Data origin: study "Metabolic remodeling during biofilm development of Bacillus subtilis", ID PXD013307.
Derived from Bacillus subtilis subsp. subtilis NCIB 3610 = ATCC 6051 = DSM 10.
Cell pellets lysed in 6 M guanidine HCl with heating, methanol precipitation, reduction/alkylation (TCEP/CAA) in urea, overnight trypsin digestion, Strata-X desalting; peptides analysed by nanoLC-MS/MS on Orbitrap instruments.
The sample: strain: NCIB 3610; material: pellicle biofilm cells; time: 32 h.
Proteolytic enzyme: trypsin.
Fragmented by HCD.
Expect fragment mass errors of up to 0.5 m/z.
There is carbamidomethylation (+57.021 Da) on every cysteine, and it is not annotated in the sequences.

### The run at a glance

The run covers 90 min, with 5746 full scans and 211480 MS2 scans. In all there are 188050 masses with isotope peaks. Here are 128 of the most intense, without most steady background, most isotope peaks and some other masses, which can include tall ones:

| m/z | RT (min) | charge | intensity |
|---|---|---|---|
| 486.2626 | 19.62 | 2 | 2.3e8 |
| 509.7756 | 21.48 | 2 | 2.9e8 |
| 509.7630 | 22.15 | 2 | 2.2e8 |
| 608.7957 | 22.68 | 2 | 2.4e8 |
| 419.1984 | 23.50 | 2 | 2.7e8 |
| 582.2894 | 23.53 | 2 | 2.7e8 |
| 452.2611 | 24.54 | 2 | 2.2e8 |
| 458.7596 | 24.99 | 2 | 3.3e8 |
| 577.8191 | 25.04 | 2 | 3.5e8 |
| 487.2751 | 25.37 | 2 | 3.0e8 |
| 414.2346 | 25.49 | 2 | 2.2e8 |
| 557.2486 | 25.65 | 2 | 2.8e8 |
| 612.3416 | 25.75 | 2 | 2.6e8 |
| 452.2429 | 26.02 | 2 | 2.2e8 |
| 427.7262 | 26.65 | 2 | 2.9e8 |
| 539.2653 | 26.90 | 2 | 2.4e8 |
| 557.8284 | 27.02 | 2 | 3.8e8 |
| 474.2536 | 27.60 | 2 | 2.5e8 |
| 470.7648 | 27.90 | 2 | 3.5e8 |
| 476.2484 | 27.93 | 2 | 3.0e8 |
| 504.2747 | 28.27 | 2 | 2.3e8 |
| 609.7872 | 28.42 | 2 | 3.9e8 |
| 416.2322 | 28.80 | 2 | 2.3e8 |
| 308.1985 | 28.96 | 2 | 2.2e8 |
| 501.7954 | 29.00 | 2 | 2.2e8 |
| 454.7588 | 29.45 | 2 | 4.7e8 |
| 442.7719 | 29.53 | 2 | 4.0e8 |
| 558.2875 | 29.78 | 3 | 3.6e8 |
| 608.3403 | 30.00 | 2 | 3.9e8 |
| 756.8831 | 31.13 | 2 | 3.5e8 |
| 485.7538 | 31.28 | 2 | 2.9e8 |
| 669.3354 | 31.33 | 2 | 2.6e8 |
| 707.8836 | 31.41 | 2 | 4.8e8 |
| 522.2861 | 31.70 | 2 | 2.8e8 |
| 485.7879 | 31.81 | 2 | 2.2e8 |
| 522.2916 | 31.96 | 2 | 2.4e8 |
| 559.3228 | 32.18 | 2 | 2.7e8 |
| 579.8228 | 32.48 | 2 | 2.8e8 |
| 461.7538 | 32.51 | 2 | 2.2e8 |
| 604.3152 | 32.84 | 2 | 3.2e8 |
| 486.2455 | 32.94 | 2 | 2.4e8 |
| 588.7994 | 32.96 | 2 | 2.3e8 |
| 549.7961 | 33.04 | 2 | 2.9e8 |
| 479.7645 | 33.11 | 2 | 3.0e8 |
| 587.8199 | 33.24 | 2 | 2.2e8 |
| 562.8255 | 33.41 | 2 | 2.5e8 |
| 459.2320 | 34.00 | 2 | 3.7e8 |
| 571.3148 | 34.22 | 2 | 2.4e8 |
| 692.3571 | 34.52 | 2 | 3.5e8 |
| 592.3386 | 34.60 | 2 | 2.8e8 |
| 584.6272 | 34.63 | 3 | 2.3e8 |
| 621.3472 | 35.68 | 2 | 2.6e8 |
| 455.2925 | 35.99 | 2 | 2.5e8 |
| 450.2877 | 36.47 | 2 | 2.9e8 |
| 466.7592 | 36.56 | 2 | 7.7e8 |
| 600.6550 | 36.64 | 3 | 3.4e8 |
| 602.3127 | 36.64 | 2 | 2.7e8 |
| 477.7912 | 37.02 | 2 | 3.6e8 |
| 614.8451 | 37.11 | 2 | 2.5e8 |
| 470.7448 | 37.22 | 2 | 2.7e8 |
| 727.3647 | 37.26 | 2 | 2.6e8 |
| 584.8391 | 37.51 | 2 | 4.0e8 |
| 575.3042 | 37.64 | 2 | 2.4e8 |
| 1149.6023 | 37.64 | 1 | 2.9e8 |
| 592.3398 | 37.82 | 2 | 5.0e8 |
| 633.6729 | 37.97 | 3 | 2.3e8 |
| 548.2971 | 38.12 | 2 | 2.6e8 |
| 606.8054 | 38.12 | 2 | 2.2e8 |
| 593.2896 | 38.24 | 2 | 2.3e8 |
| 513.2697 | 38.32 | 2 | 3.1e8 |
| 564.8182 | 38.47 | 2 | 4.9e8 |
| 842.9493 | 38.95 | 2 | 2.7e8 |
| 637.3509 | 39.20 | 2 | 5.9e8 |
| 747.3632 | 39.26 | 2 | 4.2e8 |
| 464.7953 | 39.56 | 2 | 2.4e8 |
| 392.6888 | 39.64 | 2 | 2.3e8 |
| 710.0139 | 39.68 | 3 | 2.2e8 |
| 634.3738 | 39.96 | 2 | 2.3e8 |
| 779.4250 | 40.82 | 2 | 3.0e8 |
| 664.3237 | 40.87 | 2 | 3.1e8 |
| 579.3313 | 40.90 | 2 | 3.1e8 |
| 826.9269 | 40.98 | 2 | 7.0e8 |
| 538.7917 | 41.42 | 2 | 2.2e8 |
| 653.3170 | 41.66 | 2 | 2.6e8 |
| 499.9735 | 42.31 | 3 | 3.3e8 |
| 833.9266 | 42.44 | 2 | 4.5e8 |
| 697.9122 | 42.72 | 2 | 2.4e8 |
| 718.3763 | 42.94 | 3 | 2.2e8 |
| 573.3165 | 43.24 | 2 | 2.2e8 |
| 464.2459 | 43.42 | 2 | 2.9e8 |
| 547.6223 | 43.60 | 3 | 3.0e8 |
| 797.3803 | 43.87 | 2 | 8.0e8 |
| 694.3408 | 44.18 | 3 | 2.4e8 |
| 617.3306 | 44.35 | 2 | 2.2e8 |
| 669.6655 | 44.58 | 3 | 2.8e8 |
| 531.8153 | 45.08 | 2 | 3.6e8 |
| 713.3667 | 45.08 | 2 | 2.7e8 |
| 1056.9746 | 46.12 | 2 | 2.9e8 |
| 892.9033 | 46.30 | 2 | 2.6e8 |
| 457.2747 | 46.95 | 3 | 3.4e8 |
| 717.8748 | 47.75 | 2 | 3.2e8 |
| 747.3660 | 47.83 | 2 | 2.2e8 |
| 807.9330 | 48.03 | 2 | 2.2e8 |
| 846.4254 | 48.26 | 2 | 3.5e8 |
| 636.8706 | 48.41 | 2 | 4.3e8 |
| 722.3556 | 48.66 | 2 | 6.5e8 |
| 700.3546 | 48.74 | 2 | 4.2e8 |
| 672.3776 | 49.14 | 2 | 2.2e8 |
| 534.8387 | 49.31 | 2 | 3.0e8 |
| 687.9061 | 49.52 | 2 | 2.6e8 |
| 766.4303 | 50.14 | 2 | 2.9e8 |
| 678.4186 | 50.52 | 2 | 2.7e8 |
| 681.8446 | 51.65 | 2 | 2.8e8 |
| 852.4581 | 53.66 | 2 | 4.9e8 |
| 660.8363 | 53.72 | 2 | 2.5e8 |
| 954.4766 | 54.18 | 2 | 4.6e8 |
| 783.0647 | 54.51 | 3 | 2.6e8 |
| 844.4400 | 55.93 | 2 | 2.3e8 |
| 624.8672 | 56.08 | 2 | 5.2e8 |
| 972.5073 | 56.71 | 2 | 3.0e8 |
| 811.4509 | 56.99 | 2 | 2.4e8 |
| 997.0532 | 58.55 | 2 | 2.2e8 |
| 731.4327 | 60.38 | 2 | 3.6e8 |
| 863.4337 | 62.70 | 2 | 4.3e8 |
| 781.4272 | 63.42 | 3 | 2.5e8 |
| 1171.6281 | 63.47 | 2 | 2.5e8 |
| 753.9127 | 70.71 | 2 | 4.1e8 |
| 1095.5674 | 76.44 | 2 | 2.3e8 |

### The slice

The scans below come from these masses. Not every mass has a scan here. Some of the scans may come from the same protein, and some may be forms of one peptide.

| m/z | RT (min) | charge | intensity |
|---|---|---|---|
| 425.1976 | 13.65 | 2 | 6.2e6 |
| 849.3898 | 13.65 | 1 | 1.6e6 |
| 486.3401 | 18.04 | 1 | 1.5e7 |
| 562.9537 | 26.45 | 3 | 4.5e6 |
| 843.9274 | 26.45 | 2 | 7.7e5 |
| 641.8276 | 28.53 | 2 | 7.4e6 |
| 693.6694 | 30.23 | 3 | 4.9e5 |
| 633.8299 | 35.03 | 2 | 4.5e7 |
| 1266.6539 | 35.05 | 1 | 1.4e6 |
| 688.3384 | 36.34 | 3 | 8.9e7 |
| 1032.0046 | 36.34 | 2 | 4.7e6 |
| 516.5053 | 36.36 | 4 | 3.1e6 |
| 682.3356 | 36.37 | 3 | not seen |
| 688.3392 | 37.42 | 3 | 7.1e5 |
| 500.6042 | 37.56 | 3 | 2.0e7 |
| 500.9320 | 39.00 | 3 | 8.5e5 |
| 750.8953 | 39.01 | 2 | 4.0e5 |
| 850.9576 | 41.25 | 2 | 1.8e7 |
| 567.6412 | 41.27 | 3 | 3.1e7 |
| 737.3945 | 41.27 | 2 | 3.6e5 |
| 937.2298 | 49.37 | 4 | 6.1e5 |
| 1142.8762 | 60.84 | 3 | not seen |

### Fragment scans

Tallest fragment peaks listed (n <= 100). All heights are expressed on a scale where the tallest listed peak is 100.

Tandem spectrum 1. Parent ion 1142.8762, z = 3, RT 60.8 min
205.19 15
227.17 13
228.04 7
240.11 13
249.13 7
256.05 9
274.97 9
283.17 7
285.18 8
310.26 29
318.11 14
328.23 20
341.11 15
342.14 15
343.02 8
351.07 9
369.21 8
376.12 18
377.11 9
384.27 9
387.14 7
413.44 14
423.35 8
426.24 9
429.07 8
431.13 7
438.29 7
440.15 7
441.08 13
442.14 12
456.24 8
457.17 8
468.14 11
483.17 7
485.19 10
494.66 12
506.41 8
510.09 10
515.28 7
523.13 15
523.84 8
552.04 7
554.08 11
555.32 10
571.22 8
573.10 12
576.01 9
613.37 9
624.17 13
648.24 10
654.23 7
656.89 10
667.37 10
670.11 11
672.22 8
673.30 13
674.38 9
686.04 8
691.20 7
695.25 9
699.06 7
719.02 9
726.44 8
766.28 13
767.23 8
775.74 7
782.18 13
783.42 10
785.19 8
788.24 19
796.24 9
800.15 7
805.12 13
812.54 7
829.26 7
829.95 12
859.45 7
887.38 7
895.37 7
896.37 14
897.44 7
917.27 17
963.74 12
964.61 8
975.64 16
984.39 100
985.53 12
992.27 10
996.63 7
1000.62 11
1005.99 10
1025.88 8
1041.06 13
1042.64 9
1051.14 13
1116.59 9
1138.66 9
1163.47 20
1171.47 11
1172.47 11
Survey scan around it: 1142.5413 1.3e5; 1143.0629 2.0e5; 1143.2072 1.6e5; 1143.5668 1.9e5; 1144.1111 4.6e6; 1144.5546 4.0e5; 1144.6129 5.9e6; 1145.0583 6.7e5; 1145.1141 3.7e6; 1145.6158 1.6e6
Peak identities:
274.97  y2
376.12  y3
523.13  y4
624.17  y5
695.25  y6
796.24  y7
441.08  b4
Candidates, best first: {"LDVLINNIPGGAPDTFDNCNIDDM[Oxidation]TATFTQK": 0.70}

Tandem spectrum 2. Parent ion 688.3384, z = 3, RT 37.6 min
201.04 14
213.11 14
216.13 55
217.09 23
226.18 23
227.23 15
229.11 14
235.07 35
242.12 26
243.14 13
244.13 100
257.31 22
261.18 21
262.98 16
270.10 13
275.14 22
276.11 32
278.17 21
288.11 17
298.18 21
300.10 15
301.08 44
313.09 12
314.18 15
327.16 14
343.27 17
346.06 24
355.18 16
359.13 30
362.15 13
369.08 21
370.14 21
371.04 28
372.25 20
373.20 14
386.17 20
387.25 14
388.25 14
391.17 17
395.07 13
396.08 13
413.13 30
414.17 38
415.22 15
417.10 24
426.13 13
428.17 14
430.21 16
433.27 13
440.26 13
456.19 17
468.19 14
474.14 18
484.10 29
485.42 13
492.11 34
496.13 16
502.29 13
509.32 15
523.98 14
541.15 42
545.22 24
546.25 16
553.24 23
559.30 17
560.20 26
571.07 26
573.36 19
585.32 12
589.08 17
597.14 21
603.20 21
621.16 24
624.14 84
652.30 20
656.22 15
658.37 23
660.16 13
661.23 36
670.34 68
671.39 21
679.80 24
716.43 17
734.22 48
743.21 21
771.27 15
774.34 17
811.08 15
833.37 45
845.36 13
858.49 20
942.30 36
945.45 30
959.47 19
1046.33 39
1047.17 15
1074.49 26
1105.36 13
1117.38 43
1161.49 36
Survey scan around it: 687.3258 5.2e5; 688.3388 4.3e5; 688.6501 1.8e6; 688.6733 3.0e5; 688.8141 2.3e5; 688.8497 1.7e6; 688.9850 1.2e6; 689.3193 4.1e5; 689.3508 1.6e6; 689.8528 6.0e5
Peak identities:
276.11  y2
413.13  y3
541.15  y4
656.22  y5
743.21  y6
1046.33  y9
1117.38  y10
559.30  y10^2
771.27  y14^2
235.07  b2
621.16  b6
734.22  b7
833.37  b8
509.32  b10^2
1074.49  b11
661.23  b13^2
346.06  b3-18
603.20  b6-18
417.10  b4-18 or b8^2
1047.17  y9 iso1
Candidates, best first: {"HPEASVIVLAGDMSDQHTR": 0.99}

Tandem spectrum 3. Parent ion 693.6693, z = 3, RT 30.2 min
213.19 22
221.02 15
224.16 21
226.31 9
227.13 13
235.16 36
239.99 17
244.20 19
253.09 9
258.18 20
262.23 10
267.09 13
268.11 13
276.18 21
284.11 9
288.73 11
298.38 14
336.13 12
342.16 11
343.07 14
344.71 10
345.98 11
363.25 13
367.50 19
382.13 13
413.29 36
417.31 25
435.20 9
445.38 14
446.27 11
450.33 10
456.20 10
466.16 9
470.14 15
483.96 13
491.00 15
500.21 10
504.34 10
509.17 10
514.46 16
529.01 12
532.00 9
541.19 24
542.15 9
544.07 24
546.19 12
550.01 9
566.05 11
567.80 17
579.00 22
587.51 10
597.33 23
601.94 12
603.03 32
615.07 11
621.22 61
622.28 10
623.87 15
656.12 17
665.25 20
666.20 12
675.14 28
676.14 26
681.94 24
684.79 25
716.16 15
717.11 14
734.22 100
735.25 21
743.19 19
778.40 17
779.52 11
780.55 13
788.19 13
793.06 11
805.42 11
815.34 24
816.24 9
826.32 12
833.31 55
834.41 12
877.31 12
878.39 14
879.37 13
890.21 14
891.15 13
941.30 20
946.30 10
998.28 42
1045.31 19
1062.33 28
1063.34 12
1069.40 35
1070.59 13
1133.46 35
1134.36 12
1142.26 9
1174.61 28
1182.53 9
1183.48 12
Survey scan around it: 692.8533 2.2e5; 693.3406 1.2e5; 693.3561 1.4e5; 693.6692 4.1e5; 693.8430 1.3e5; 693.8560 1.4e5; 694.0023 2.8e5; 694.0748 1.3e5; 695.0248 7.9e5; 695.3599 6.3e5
Against scan 2, this peptide measures about 15.99 Da heavier. The peaks in common include that scan's b7, b8, b10^2, y2, y3, y4, y5 and y6. Shifted by that mass: scan 2's y9 to 1062.33, y10 to 1133.46.
Peak identities:
276.18  y2
413.29  y3
541.19  y4
656.12  y5
743.19  y6
890.21  y7
1062.33  y9
1133.46  y10
623.87  y11^2
235.16  b2
435.20  b4
621.22  b6
734.22  b7
833.31  b8
509.17  b10^2
815.34  b8-18
336.13  a3
542.15  y4 iso1
622.28  b6 iso1
735.25  b7 iso1
816.24  b8-18 iso1
834.41  b8 iso1
1063.34  y9 iso1
1134.36  y10 iso1
Candidates, best first: {"HPEASVIVLAGDM[Oxidation]SDQHTR": 0.99}

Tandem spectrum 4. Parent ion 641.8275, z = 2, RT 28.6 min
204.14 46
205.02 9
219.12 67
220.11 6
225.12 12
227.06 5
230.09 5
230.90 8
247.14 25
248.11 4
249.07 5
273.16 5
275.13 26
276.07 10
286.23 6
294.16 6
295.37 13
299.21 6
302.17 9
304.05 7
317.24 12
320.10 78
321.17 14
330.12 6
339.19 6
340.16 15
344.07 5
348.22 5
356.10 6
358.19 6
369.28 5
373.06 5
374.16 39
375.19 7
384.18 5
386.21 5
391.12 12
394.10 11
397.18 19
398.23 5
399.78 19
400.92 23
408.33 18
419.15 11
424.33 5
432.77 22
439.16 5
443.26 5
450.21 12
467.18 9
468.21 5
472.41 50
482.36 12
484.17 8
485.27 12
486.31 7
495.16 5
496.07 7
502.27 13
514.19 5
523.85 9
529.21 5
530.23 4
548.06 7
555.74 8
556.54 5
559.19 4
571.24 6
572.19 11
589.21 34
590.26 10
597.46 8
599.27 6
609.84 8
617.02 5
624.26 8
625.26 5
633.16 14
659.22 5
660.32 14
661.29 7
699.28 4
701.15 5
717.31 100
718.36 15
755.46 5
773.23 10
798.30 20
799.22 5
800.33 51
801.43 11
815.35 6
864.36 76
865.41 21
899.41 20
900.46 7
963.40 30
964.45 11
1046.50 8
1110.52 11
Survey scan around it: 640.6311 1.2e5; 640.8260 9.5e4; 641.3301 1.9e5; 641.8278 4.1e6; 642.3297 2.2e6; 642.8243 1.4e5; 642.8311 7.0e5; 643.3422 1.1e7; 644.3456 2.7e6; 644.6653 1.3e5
Peak identities:
204.14  y2
317.24  y3
374.16  y4
502.27  y5
589.21  y6
295.37  y6^2
660.32  y7
717.31  y8
864.36  y9
432.77  y9^2
963.40  y10
482.36  y10^2
1110.52  y11
555.74  y11^2
320.10  b3
419.15  b4
299.21  y3-18
485.27  y5-17
571.24  y6-18
699.28  y8-18
302.17  b3-18
391.12  a4
375.19  y4 iso1
590.26  y6 iso1
661.29  y7 iso1
718.36  y8 iso1
865.41  y9 iso1
964.45  y10 iso1
Candidates, best first: {"TAFVM[Oxidation]GASQGIGK": 0.99}

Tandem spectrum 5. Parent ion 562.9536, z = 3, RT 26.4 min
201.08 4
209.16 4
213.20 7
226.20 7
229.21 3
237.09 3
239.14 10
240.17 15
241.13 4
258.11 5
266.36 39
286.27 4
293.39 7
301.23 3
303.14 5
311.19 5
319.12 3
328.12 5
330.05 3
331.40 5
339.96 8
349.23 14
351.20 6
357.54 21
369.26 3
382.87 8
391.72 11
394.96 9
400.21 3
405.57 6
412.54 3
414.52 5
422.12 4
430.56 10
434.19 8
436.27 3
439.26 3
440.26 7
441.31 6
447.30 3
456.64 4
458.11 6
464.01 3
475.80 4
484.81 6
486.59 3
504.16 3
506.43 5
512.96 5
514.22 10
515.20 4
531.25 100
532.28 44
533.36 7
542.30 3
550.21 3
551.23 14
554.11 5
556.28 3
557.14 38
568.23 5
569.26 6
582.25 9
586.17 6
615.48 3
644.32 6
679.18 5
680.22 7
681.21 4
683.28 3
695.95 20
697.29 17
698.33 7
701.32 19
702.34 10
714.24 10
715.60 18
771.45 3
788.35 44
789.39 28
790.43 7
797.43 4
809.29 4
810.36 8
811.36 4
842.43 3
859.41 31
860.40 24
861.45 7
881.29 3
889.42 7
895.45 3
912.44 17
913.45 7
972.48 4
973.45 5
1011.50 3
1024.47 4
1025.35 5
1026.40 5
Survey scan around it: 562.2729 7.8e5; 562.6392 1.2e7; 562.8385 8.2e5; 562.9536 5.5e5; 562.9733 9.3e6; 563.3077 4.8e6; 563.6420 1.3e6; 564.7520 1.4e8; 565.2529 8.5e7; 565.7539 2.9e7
Peak identities:
303.14  y2
434.19  y3
531.25  y4
266.36  y4^2
644.32  y5
701.32  y6
788.35  y7
394.96  y7^2
859.41  y8
430.56  y8^2
972.48  y9
551.23  y10^2
715.60  y13^2
258.11  b2
458.11  b4
514.22  y4-17
697.29  b6-18
557.14  precursor-18^3
515.20  y4-17 iso1
532.28  y4 iso1
698.33  b6-18 iso1
702.34  y6 iso1
789.39  y7 iso1
Candidates, best first: {"QEAEEQIASGIPMKR": 0.99}

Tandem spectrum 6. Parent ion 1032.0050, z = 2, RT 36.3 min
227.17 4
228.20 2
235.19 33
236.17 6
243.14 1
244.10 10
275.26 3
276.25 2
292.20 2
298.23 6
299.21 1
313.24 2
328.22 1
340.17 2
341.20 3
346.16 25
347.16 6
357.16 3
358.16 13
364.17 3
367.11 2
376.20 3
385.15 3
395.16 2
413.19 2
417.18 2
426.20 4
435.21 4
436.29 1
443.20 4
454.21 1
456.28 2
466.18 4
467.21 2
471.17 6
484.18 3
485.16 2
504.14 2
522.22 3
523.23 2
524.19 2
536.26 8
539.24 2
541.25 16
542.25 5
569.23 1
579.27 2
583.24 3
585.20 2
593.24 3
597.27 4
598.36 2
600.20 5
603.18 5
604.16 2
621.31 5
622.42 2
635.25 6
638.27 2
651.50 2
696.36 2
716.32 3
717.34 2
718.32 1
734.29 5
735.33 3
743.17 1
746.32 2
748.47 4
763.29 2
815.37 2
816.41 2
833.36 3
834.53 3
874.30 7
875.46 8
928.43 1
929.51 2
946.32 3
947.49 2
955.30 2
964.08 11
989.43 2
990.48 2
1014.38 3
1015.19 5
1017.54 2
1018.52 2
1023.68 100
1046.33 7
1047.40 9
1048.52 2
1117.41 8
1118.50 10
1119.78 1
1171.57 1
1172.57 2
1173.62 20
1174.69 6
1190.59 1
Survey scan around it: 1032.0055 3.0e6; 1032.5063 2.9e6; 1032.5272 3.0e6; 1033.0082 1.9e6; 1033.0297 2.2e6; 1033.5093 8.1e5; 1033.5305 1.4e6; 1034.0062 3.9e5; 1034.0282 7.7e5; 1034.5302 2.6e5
The same neutral mass as scan 2, at another charge. Recurring here: that scan's b2, b6, b7, b8, y3, y4, y9 and y10.
Peak identities:
413.19  y3
541.25  y4
874.30  y7
989.43  y8
1046.33  y9
1117.41  y10
235.19  b2
364.17  b3
435.21  b4
522.22  b5
621.31  b6
734.29  b7
833.36  b8
346.16  b3-18
417.18  b4-18
504.14  b5-18
603.18  b6-18
716.32  b7-18
815.37  b8-18
593.24  a6
436.29  b4 iso1
542.25  y4 iso1
604.16  b6-18 iso1
622.42  b6 iso1
735.33  b7 iso1
Candidates, best first: {"HPEASVIVLAGDMSDQHTR": 0.99}

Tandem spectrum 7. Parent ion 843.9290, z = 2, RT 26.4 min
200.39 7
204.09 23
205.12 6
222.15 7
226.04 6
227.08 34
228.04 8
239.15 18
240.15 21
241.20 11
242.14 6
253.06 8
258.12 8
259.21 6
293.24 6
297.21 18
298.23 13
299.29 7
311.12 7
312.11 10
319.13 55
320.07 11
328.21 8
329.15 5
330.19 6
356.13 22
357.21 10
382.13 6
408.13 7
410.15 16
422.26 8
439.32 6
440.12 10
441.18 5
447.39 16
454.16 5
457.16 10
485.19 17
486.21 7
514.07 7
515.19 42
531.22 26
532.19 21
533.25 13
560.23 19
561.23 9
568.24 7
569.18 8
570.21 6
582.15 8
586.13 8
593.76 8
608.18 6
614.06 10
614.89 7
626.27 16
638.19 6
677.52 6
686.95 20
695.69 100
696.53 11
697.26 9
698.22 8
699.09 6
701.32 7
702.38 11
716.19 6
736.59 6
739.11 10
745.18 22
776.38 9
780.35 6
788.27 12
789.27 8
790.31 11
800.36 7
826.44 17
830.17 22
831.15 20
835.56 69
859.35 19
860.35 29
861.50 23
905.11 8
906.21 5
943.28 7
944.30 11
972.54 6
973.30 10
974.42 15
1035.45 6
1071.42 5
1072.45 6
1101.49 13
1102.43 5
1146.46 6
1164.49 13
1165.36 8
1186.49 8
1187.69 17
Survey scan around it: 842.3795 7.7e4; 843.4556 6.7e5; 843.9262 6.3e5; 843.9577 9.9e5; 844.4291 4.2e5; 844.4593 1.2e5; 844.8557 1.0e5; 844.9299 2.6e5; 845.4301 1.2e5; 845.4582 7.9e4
Same neutral mass as scan 5, in a different charge state and at about the same time. Shared peaks include that scan's b2, y4, y6, y7, y8 and y9.
Peak identities:
531.22  y4
701.32  y6
788.27  y7
859.35  y8
972.54  y9
258.12  b2
240.15  b2-18
311.12  b3-18
312.11  b3-17
440.12  b4-18
569.18  b5-18
697.26  b6-18
800.36  a7
789.27  y7 iso1
Candidates, best first: {"QEAEEQIASGIPMKR": 0.98}

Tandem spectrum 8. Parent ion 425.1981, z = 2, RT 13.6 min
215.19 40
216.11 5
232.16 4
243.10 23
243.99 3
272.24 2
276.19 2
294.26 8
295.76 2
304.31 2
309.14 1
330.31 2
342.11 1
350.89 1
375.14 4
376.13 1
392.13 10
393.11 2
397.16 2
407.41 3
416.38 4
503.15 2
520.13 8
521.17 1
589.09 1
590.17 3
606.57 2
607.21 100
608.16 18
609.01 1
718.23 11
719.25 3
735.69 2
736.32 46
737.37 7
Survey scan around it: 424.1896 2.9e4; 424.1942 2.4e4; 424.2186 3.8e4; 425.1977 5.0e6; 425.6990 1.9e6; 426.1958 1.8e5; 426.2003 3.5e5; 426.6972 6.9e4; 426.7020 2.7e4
Peak identities:
232.16  y2
392.13  y3
520.13  y4
607.21  y5
736.32  y6
243.10  b2
375.14  y3-17
503.15  y4-17
718.23  y6-18
215.19  a2
416.38  precursor-18^2
376.13  y3-17 iso1
393.11  y3 iso1
521.17  y4 iso1
608.16  y5 iso1
737.37  y6 iso1
Candidates, best first: {"IESQCGR": 0.99}

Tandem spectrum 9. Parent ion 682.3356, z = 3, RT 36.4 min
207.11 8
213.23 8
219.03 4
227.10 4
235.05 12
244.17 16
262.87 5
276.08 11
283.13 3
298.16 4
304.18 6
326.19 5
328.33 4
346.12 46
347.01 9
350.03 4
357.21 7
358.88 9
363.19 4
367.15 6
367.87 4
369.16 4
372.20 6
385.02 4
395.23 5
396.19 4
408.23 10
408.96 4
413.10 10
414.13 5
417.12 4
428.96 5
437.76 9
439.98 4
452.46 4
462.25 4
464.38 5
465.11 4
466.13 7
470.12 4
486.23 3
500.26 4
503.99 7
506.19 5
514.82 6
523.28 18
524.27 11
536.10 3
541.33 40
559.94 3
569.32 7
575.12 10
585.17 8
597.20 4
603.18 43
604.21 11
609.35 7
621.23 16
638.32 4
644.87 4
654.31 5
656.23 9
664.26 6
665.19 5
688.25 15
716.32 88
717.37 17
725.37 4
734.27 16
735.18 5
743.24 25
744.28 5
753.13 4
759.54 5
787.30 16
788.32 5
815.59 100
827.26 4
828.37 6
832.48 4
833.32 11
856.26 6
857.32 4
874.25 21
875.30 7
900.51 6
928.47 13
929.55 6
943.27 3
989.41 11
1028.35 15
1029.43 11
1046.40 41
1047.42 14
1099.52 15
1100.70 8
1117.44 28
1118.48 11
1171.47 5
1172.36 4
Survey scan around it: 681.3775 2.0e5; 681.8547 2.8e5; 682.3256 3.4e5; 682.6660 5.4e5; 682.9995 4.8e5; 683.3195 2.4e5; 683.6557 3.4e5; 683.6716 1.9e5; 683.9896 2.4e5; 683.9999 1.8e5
Peak identities: no assignments
Candidates, best first: no peptide assigned

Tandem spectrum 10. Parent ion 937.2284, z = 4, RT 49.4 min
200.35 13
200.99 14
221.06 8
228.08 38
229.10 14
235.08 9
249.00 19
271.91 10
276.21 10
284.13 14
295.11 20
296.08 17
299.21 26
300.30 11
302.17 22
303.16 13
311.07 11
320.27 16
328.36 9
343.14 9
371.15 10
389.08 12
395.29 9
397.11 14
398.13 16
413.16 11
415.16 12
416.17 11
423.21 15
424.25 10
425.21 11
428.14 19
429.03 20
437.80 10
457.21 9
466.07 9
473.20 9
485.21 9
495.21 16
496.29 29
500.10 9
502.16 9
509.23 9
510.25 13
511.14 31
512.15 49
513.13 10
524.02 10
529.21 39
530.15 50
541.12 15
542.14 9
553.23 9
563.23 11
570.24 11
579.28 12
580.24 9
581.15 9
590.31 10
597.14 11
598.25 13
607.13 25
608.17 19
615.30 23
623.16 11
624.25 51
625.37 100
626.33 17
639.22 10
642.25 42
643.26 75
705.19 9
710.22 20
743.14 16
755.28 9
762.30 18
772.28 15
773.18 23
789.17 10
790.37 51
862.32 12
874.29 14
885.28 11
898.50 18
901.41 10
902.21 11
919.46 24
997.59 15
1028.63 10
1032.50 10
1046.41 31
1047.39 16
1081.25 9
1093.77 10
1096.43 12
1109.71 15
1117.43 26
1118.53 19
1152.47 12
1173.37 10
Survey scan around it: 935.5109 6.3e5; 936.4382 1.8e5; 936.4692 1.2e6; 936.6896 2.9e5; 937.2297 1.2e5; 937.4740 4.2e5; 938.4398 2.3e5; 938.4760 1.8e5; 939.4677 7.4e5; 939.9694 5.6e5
Peak identities:
276.21  y2
413.16  y3
541.12  y4
874.29  y7
1046.41  y9
1117.43  y10
228.08  b2
343.14  b3
457.21  b4
570.24  b5
885.28  b8
1047.39  y9 iso1
1118.53  y10 iso1
Candidates, best first: {"NLDNIESVKEDILAKHPEASVIVLAGDMSDQHTR picked at isotope +1": 0.98}

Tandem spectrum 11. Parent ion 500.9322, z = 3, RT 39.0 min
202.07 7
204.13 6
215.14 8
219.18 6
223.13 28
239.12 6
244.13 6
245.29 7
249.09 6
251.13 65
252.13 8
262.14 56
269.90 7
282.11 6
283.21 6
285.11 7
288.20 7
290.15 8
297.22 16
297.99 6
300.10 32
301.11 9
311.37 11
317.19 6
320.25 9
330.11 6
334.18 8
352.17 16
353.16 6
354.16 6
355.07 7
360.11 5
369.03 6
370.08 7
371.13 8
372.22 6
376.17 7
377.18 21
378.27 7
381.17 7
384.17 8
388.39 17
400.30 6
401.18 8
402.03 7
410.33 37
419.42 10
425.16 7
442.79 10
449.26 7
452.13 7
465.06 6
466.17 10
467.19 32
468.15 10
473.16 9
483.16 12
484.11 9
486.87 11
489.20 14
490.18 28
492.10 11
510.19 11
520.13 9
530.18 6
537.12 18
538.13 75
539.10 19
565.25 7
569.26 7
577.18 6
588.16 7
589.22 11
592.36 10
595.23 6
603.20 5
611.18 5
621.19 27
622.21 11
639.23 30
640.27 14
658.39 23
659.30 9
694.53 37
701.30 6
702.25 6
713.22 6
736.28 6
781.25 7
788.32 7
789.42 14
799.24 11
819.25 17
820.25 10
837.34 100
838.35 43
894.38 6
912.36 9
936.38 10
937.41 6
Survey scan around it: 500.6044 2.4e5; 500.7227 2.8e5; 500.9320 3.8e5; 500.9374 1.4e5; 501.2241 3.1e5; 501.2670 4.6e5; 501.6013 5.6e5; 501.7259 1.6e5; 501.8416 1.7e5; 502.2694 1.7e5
Peak identities:
262.14  y2
377.18  y3
490.18  y4
589.22  y5
352.17  y6^2
789.42  y7
694.53  y12^2
300.10  b3
565.25  b5
912.36  b8
244.13  y2-18
360.11  y3-17
282.11  b3-18
894.38  b8-18
378.27  y3 iso1
Candidates, best first: {"LADQHFSLVIN[Deamidated]SR": 0.99}

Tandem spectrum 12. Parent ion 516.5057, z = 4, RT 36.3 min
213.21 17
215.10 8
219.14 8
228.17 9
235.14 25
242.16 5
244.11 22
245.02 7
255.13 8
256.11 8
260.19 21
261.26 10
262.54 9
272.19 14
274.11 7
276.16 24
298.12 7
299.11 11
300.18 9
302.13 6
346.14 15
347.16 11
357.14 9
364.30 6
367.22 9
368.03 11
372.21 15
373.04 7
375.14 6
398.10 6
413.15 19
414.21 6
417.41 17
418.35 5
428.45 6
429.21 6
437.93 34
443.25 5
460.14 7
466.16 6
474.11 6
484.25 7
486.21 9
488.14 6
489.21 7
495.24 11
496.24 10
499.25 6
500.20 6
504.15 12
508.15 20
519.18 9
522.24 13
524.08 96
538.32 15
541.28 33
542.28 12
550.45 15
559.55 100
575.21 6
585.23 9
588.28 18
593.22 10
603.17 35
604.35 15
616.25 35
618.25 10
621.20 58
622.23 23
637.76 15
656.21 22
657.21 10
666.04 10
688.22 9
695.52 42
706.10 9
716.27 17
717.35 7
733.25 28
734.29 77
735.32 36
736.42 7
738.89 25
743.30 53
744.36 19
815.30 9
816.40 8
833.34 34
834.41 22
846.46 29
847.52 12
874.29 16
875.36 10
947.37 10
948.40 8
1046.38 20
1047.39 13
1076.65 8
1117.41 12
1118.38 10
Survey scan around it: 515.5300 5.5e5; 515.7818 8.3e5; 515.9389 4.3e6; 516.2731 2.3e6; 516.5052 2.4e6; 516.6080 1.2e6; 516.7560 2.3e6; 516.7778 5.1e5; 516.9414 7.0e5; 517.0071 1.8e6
The same neutral mass as scan 2, at another charge. The peaks in common include that scan's y2, y3, y4, y5, y6, y9, y10 and y10^2.
Peak identities:
276.16  y2
413.15  y3
541.28  y4
656.21  y5
743.30  y6
372.21  y6^2
874.29  y7
495.24  y8^2
1046.38  y9
524.08  y9^2
1117.41  y10
559.55  y10^2
616.25  y11^2
235.14  b2
522.24  b5
621.20  b6
734.29  b7
833.34  b8
417.41  b8^2
346.14  b3-18
504.15  b5-18
603.17  b6-18
716.27  b7-18
695.52  b14-18^2
593.22  a6
437.93  y7^2 or y12-18^3
815.30  y15^2 or b8-18
414.21  y3 iso1
542.28  y4 iso1
604.35  b6-18 iso1
622.23  b6 iso1
657.21  y5 iso1
717.35  b7-18 iso1
735.32  b7 iso1
744.36  y6 iso1
834.41  b8 iso1
875.36  y7 iso1
1047.39  y9 iso1
1118.38  y10 iso1
Candidates, best first: {"HPEASVIVLAGDMSDQHTR": 0.99}

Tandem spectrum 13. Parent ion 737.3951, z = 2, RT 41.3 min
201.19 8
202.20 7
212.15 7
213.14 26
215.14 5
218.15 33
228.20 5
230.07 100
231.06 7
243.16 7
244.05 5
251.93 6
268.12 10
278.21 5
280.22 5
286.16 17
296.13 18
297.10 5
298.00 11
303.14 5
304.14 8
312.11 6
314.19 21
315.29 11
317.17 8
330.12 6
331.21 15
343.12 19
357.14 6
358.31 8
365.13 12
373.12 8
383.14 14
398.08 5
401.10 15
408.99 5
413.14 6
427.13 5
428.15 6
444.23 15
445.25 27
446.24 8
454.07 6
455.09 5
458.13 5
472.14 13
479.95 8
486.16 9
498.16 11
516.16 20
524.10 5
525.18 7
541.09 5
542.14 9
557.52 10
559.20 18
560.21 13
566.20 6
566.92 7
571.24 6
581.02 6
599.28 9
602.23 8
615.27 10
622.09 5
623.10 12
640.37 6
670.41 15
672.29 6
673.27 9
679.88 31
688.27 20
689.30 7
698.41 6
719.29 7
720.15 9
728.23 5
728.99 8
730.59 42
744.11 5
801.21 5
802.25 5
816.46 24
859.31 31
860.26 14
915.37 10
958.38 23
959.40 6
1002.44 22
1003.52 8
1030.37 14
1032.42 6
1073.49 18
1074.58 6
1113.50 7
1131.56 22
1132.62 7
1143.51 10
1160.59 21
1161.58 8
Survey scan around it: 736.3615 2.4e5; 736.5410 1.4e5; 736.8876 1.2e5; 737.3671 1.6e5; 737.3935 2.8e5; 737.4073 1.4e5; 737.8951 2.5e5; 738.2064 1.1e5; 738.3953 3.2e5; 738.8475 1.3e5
Peak identities:
218.15  y2
331.21  y3
444.23  y4
688.27  y6
816.46  y7
1131.56  y10
623.10  y11^2
679.88  y12^2
230.07  b2
343.12  b3
472.14  b4
559.20  b5
915.37  b8
1030.37  b9
1143.51  b10
314.19  y3-17
1113.50  y10-18
454.07  b4-18
541.09  b5-18
542.14  b5-17
1002.44  y9 or a9
689.30  y6 iso1
1132.62  y10 iso1
Candidates, best first: {"DNIESVKEDILAK": 0.99}

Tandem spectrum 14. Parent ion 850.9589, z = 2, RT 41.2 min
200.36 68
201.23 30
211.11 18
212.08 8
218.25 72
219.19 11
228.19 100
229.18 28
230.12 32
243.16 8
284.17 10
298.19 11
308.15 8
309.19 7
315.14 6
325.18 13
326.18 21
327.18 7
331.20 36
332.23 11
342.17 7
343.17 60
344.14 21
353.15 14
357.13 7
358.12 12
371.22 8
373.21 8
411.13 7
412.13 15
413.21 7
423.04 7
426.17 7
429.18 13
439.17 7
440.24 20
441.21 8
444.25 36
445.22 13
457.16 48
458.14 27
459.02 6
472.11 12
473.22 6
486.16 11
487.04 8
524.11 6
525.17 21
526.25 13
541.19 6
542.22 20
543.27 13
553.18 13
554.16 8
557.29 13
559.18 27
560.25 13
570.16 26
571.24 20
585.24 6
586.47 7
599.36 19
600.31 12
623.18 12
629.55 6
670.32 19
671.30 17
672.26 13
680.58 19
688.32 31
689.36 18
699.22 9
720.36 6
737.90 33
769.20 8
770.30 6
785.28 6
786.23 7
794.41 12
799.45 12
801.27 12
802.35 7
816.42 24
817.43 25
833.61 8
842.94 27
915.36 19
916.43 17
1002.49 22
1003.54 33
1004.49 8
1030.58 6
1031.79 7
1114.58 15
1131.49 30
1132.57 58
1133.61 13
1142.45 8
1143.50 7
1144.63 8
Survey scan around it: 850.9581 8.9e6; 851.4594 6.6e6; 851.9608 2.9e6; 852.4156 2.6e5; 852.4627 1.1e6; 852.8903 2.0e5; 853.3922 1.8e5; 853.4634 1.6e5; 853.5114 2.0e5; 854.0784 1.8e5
Compared with scan 13, this peptide measures about 227.13 Da heavier. The two peak together, so the shorter may have broken off the longer in the ion source. The peaks in common include that scan's y2, y3, y4, y6, y7 and y10. Shifted by that mass: that scan's b2 to 457.16 (b4 here), b3 to 570.16 (b5 here), b4 to 699.22 (b6 here), b5 to 786.23 (b7 here), b8 to 1142.45 (b10 here).
Peak identities:
218.25  y2
331.20  y3
444.25  y4
559.18  y5
688.32  y6
816.42  y7
915.36  y8
1002.49  y9
1131.49  y10
228.19  b2
343.17  b3
457.16  b4
570.16  b5
699.22  b6
786.23  b7
1142.45  b10
426.17  y4-18
541.19  y5-18
670.32  y6-18
211.11  b2-17
325.18  b3-18
439.17  b4-18
553.18  b5-17
769.20  b7-17
315.14  a3
429.18  a4
542.22  a5 or y5-17
445.22  y4 iso1
560.25  y5 iso1
689.36  y6 iso1
1143.50  b10 iso1
Candidates, best first: {"NLDNIESVKEDILAK": 0.99}

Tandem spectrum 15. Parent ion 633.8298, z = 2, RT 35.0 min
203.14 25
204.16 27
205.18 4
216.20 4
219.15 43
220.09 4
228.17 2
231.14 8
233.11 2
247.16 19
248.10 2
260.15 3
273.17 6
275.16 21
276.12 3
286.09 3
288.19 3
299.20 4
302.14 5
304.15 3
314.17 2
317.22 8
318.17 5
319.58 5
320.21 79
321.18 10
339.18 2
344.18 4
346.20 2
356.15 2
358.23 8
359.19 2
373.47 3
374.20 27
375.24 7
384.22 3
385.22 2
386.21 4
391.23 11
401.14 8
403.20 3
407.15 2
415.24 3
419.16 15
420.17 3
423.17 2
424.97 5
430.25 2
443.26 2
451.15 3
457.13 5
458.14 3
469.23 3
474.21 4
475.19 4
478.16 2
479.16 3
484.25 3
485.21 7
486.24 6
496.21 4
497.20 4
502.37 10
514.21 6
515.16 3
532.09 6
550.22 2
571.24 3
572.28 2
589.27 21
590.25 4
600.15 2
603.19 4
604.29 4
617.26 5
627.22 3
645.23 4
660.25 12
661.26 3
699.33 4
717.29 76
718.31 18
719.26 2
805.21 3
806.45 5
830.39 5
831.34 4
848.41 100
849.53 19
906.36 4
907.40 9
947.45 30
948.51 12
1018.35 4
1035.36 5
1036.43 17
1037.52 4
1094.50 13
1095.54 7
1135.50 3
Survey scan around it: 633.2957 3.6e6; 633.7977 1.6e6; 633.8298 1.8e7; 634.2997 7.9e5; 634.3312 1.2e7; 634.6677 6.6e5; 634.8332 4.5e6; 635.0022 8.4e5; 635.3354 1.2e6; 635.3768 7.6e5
Compared with scan 4, the neutral mass is about 16.00 Da lighter. The peaks in common include scan 4's b3, b4, y2, y3, y4, y5, y6 and y8. Moved by the same mass: scan 4's y9 to 848.41, y10 to 947.45, y11 to 1094.50.
Peak identities:
204.16  y2
317.22  y3
374.20  y4
502.37  y5
589.27  y6
717.29  y8
848.41  y9
947.45  y10
1094.50  y11
320.21  b3
419.16  b4
550.22  b5
299.20  y3-18
356.15  y4-18
484.25  y5-18
485.21  y5-17
571.24  y6-18
699.33  y8-18
830.39  y9-18
302.14  b3-18
401.14  b4-18
391.23  a4
660.25  y7 or b7-18
375.24  y4 iso1
420.17  b4 iso1
590.25  y6 iso1
718.31  y8 iso1
849.53  y9 iso1
948.51  y10 iso1
1095.54  y11 iso1
Candidates, best first: {"TAFVMGASQGIGK": 0.99}

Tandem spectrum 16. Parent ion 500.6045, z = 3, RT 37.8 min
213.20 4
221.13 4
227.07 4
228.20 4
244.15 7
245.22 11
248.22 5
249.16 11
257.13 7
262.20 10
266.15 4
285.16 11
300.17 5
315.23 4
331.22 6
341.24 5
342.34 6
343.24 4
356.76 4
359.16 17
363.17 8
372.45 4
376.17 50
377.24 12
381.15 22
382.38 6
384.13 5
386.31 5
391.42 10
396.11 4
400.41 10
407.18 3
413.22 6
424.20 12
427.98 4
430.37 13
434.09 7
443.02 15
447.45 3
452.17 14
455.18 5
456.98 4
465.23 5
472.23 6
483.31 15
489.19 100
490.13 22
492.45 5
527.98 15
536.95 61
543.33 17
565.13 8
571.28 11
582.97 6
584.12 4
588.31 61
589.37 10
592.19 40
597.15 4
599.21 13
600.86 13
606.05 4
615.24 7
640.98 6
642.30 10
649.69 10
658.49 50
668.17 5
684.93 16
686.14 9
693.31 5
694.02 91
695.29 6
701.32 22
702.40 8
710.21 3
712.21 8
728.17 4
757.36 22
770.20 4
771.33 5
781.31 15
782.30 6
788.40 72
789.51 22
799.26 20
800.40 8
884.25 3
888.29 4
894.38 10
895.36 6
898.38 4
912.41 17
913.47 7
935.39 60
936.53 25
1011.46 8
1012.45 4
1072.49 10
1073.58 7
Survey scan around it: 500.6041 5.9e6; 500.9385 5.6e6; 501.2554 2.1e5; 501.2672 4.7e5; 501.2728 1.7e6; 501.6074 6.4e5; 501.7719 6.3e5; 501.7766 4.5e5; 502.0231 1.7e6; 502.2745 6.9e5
Against scan 11, the neutral mass is about 0.98 Da lighter. The peaks in common include scan 11's b3, b5, b8 and y2.
Peak identities:
262.20  y2
376.17  y3
489.19  y4
245.22  y4^2
588.31  y5
701.32  y6
788.40  y7
935.39  y8
1072.49  y9
536.95  y9^2
600.86  y10^2
658.49  y11^2
694.02  y12^2
300.17  b3
565.13  b5
712.21  b6
799.26  b7
400.41  b7^2
912.41  b8
1011.46  b9
472.23  y4-17
571.28  y5-17
684.93  y12-18^2
781.31  b7-18
894.38  b8-18
377.24  y3 iso1
490.13  y4 iso1
589.37  y5 iso1
702.40  y6 iso1
789.51  y7 iso1
800.40  b7 iso1
913.47  b8 iso1
936.53  y8 iso1
1012.45  b9 iso1
1073.58  y9 iso1
Candidates, best first: {"LADQHFSLVINSR": 0.99}

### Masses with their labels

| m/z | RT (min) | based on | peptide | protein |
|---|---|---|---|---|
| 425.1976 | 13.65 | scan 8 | IESQCGR | bacG |
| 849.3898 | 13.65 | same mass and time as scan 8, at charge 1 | IESQCGR | bacG |
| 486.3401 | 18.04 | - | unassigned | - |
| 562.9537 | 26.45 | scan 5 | QEAEEQIASGIPMKR | a variant or close relative of bacG |
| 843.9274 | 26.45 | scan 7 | QEAEEQIASGIPMKR | a variant or close relative of bacG |
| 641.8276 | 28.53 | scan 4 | TAFVM[Oxidation]GASQGIGK | bacG |
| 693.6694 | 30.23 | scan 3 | HPEASVIVLAGDM[Oxidation]SDQHTR | bacG |
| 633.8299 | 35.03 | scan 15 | TAFVMGASQGIGK | bacG |
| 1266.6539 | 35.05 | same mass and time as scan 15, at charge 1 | TAFVMGASQGIGK | bacG |
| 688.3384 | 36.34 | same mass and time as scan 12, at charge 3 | HPEASVIVLAGDMSDQHTR | bacG |
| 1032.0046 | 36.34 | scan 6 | HPEASVIVLAGDMSDQHTR | bacG |
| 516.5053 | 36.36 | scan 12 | HPEASVIVLAGDMSDQHTR | bacG |
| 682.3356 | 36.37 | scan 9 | unassigned | - |
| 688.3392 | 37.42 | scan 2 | HPEASVIVLAGDMSDQHTR | bacG |
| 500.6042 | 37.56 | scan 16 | LADQHFSLVINSR | bacG |
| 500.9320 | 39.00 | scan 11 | LADQHFSLVIN[Deamidated]SR | bacG |
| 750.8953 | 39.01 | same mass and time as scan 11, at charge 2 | LADQHFSLVIN[Deamidated]SR | bacG |
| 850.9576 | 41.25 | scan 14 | NLDNIESVKEDILAK | bacG |
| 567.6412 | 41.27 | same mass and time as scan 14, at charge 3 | NLDNIESVKEDILAK | bacG |
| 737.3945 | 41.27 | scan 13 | DNIESVKEDILAK | bacG |
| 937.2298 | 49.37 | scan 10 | NLDNIESVKEDILAKHPEASVIVLAGDMSDQHTR picked at isotope +1 | bacG |
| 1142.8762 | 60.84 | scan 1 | LDVLINNIPGGAPDTFDNCNIDDM[Oxidation]TATFTQK (uncertain) | a variant or close relative of bacG, if the peptide is right |

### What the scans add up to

- Scans 2, 3, 4, 5, 6, 7, 8, 10, 11, 12, 13, 14, 15 and 16: 8 peptides of NADPH-dependent reductase BacG (bacG, P39644) or of its close relatives. Scan 1 may belong here too.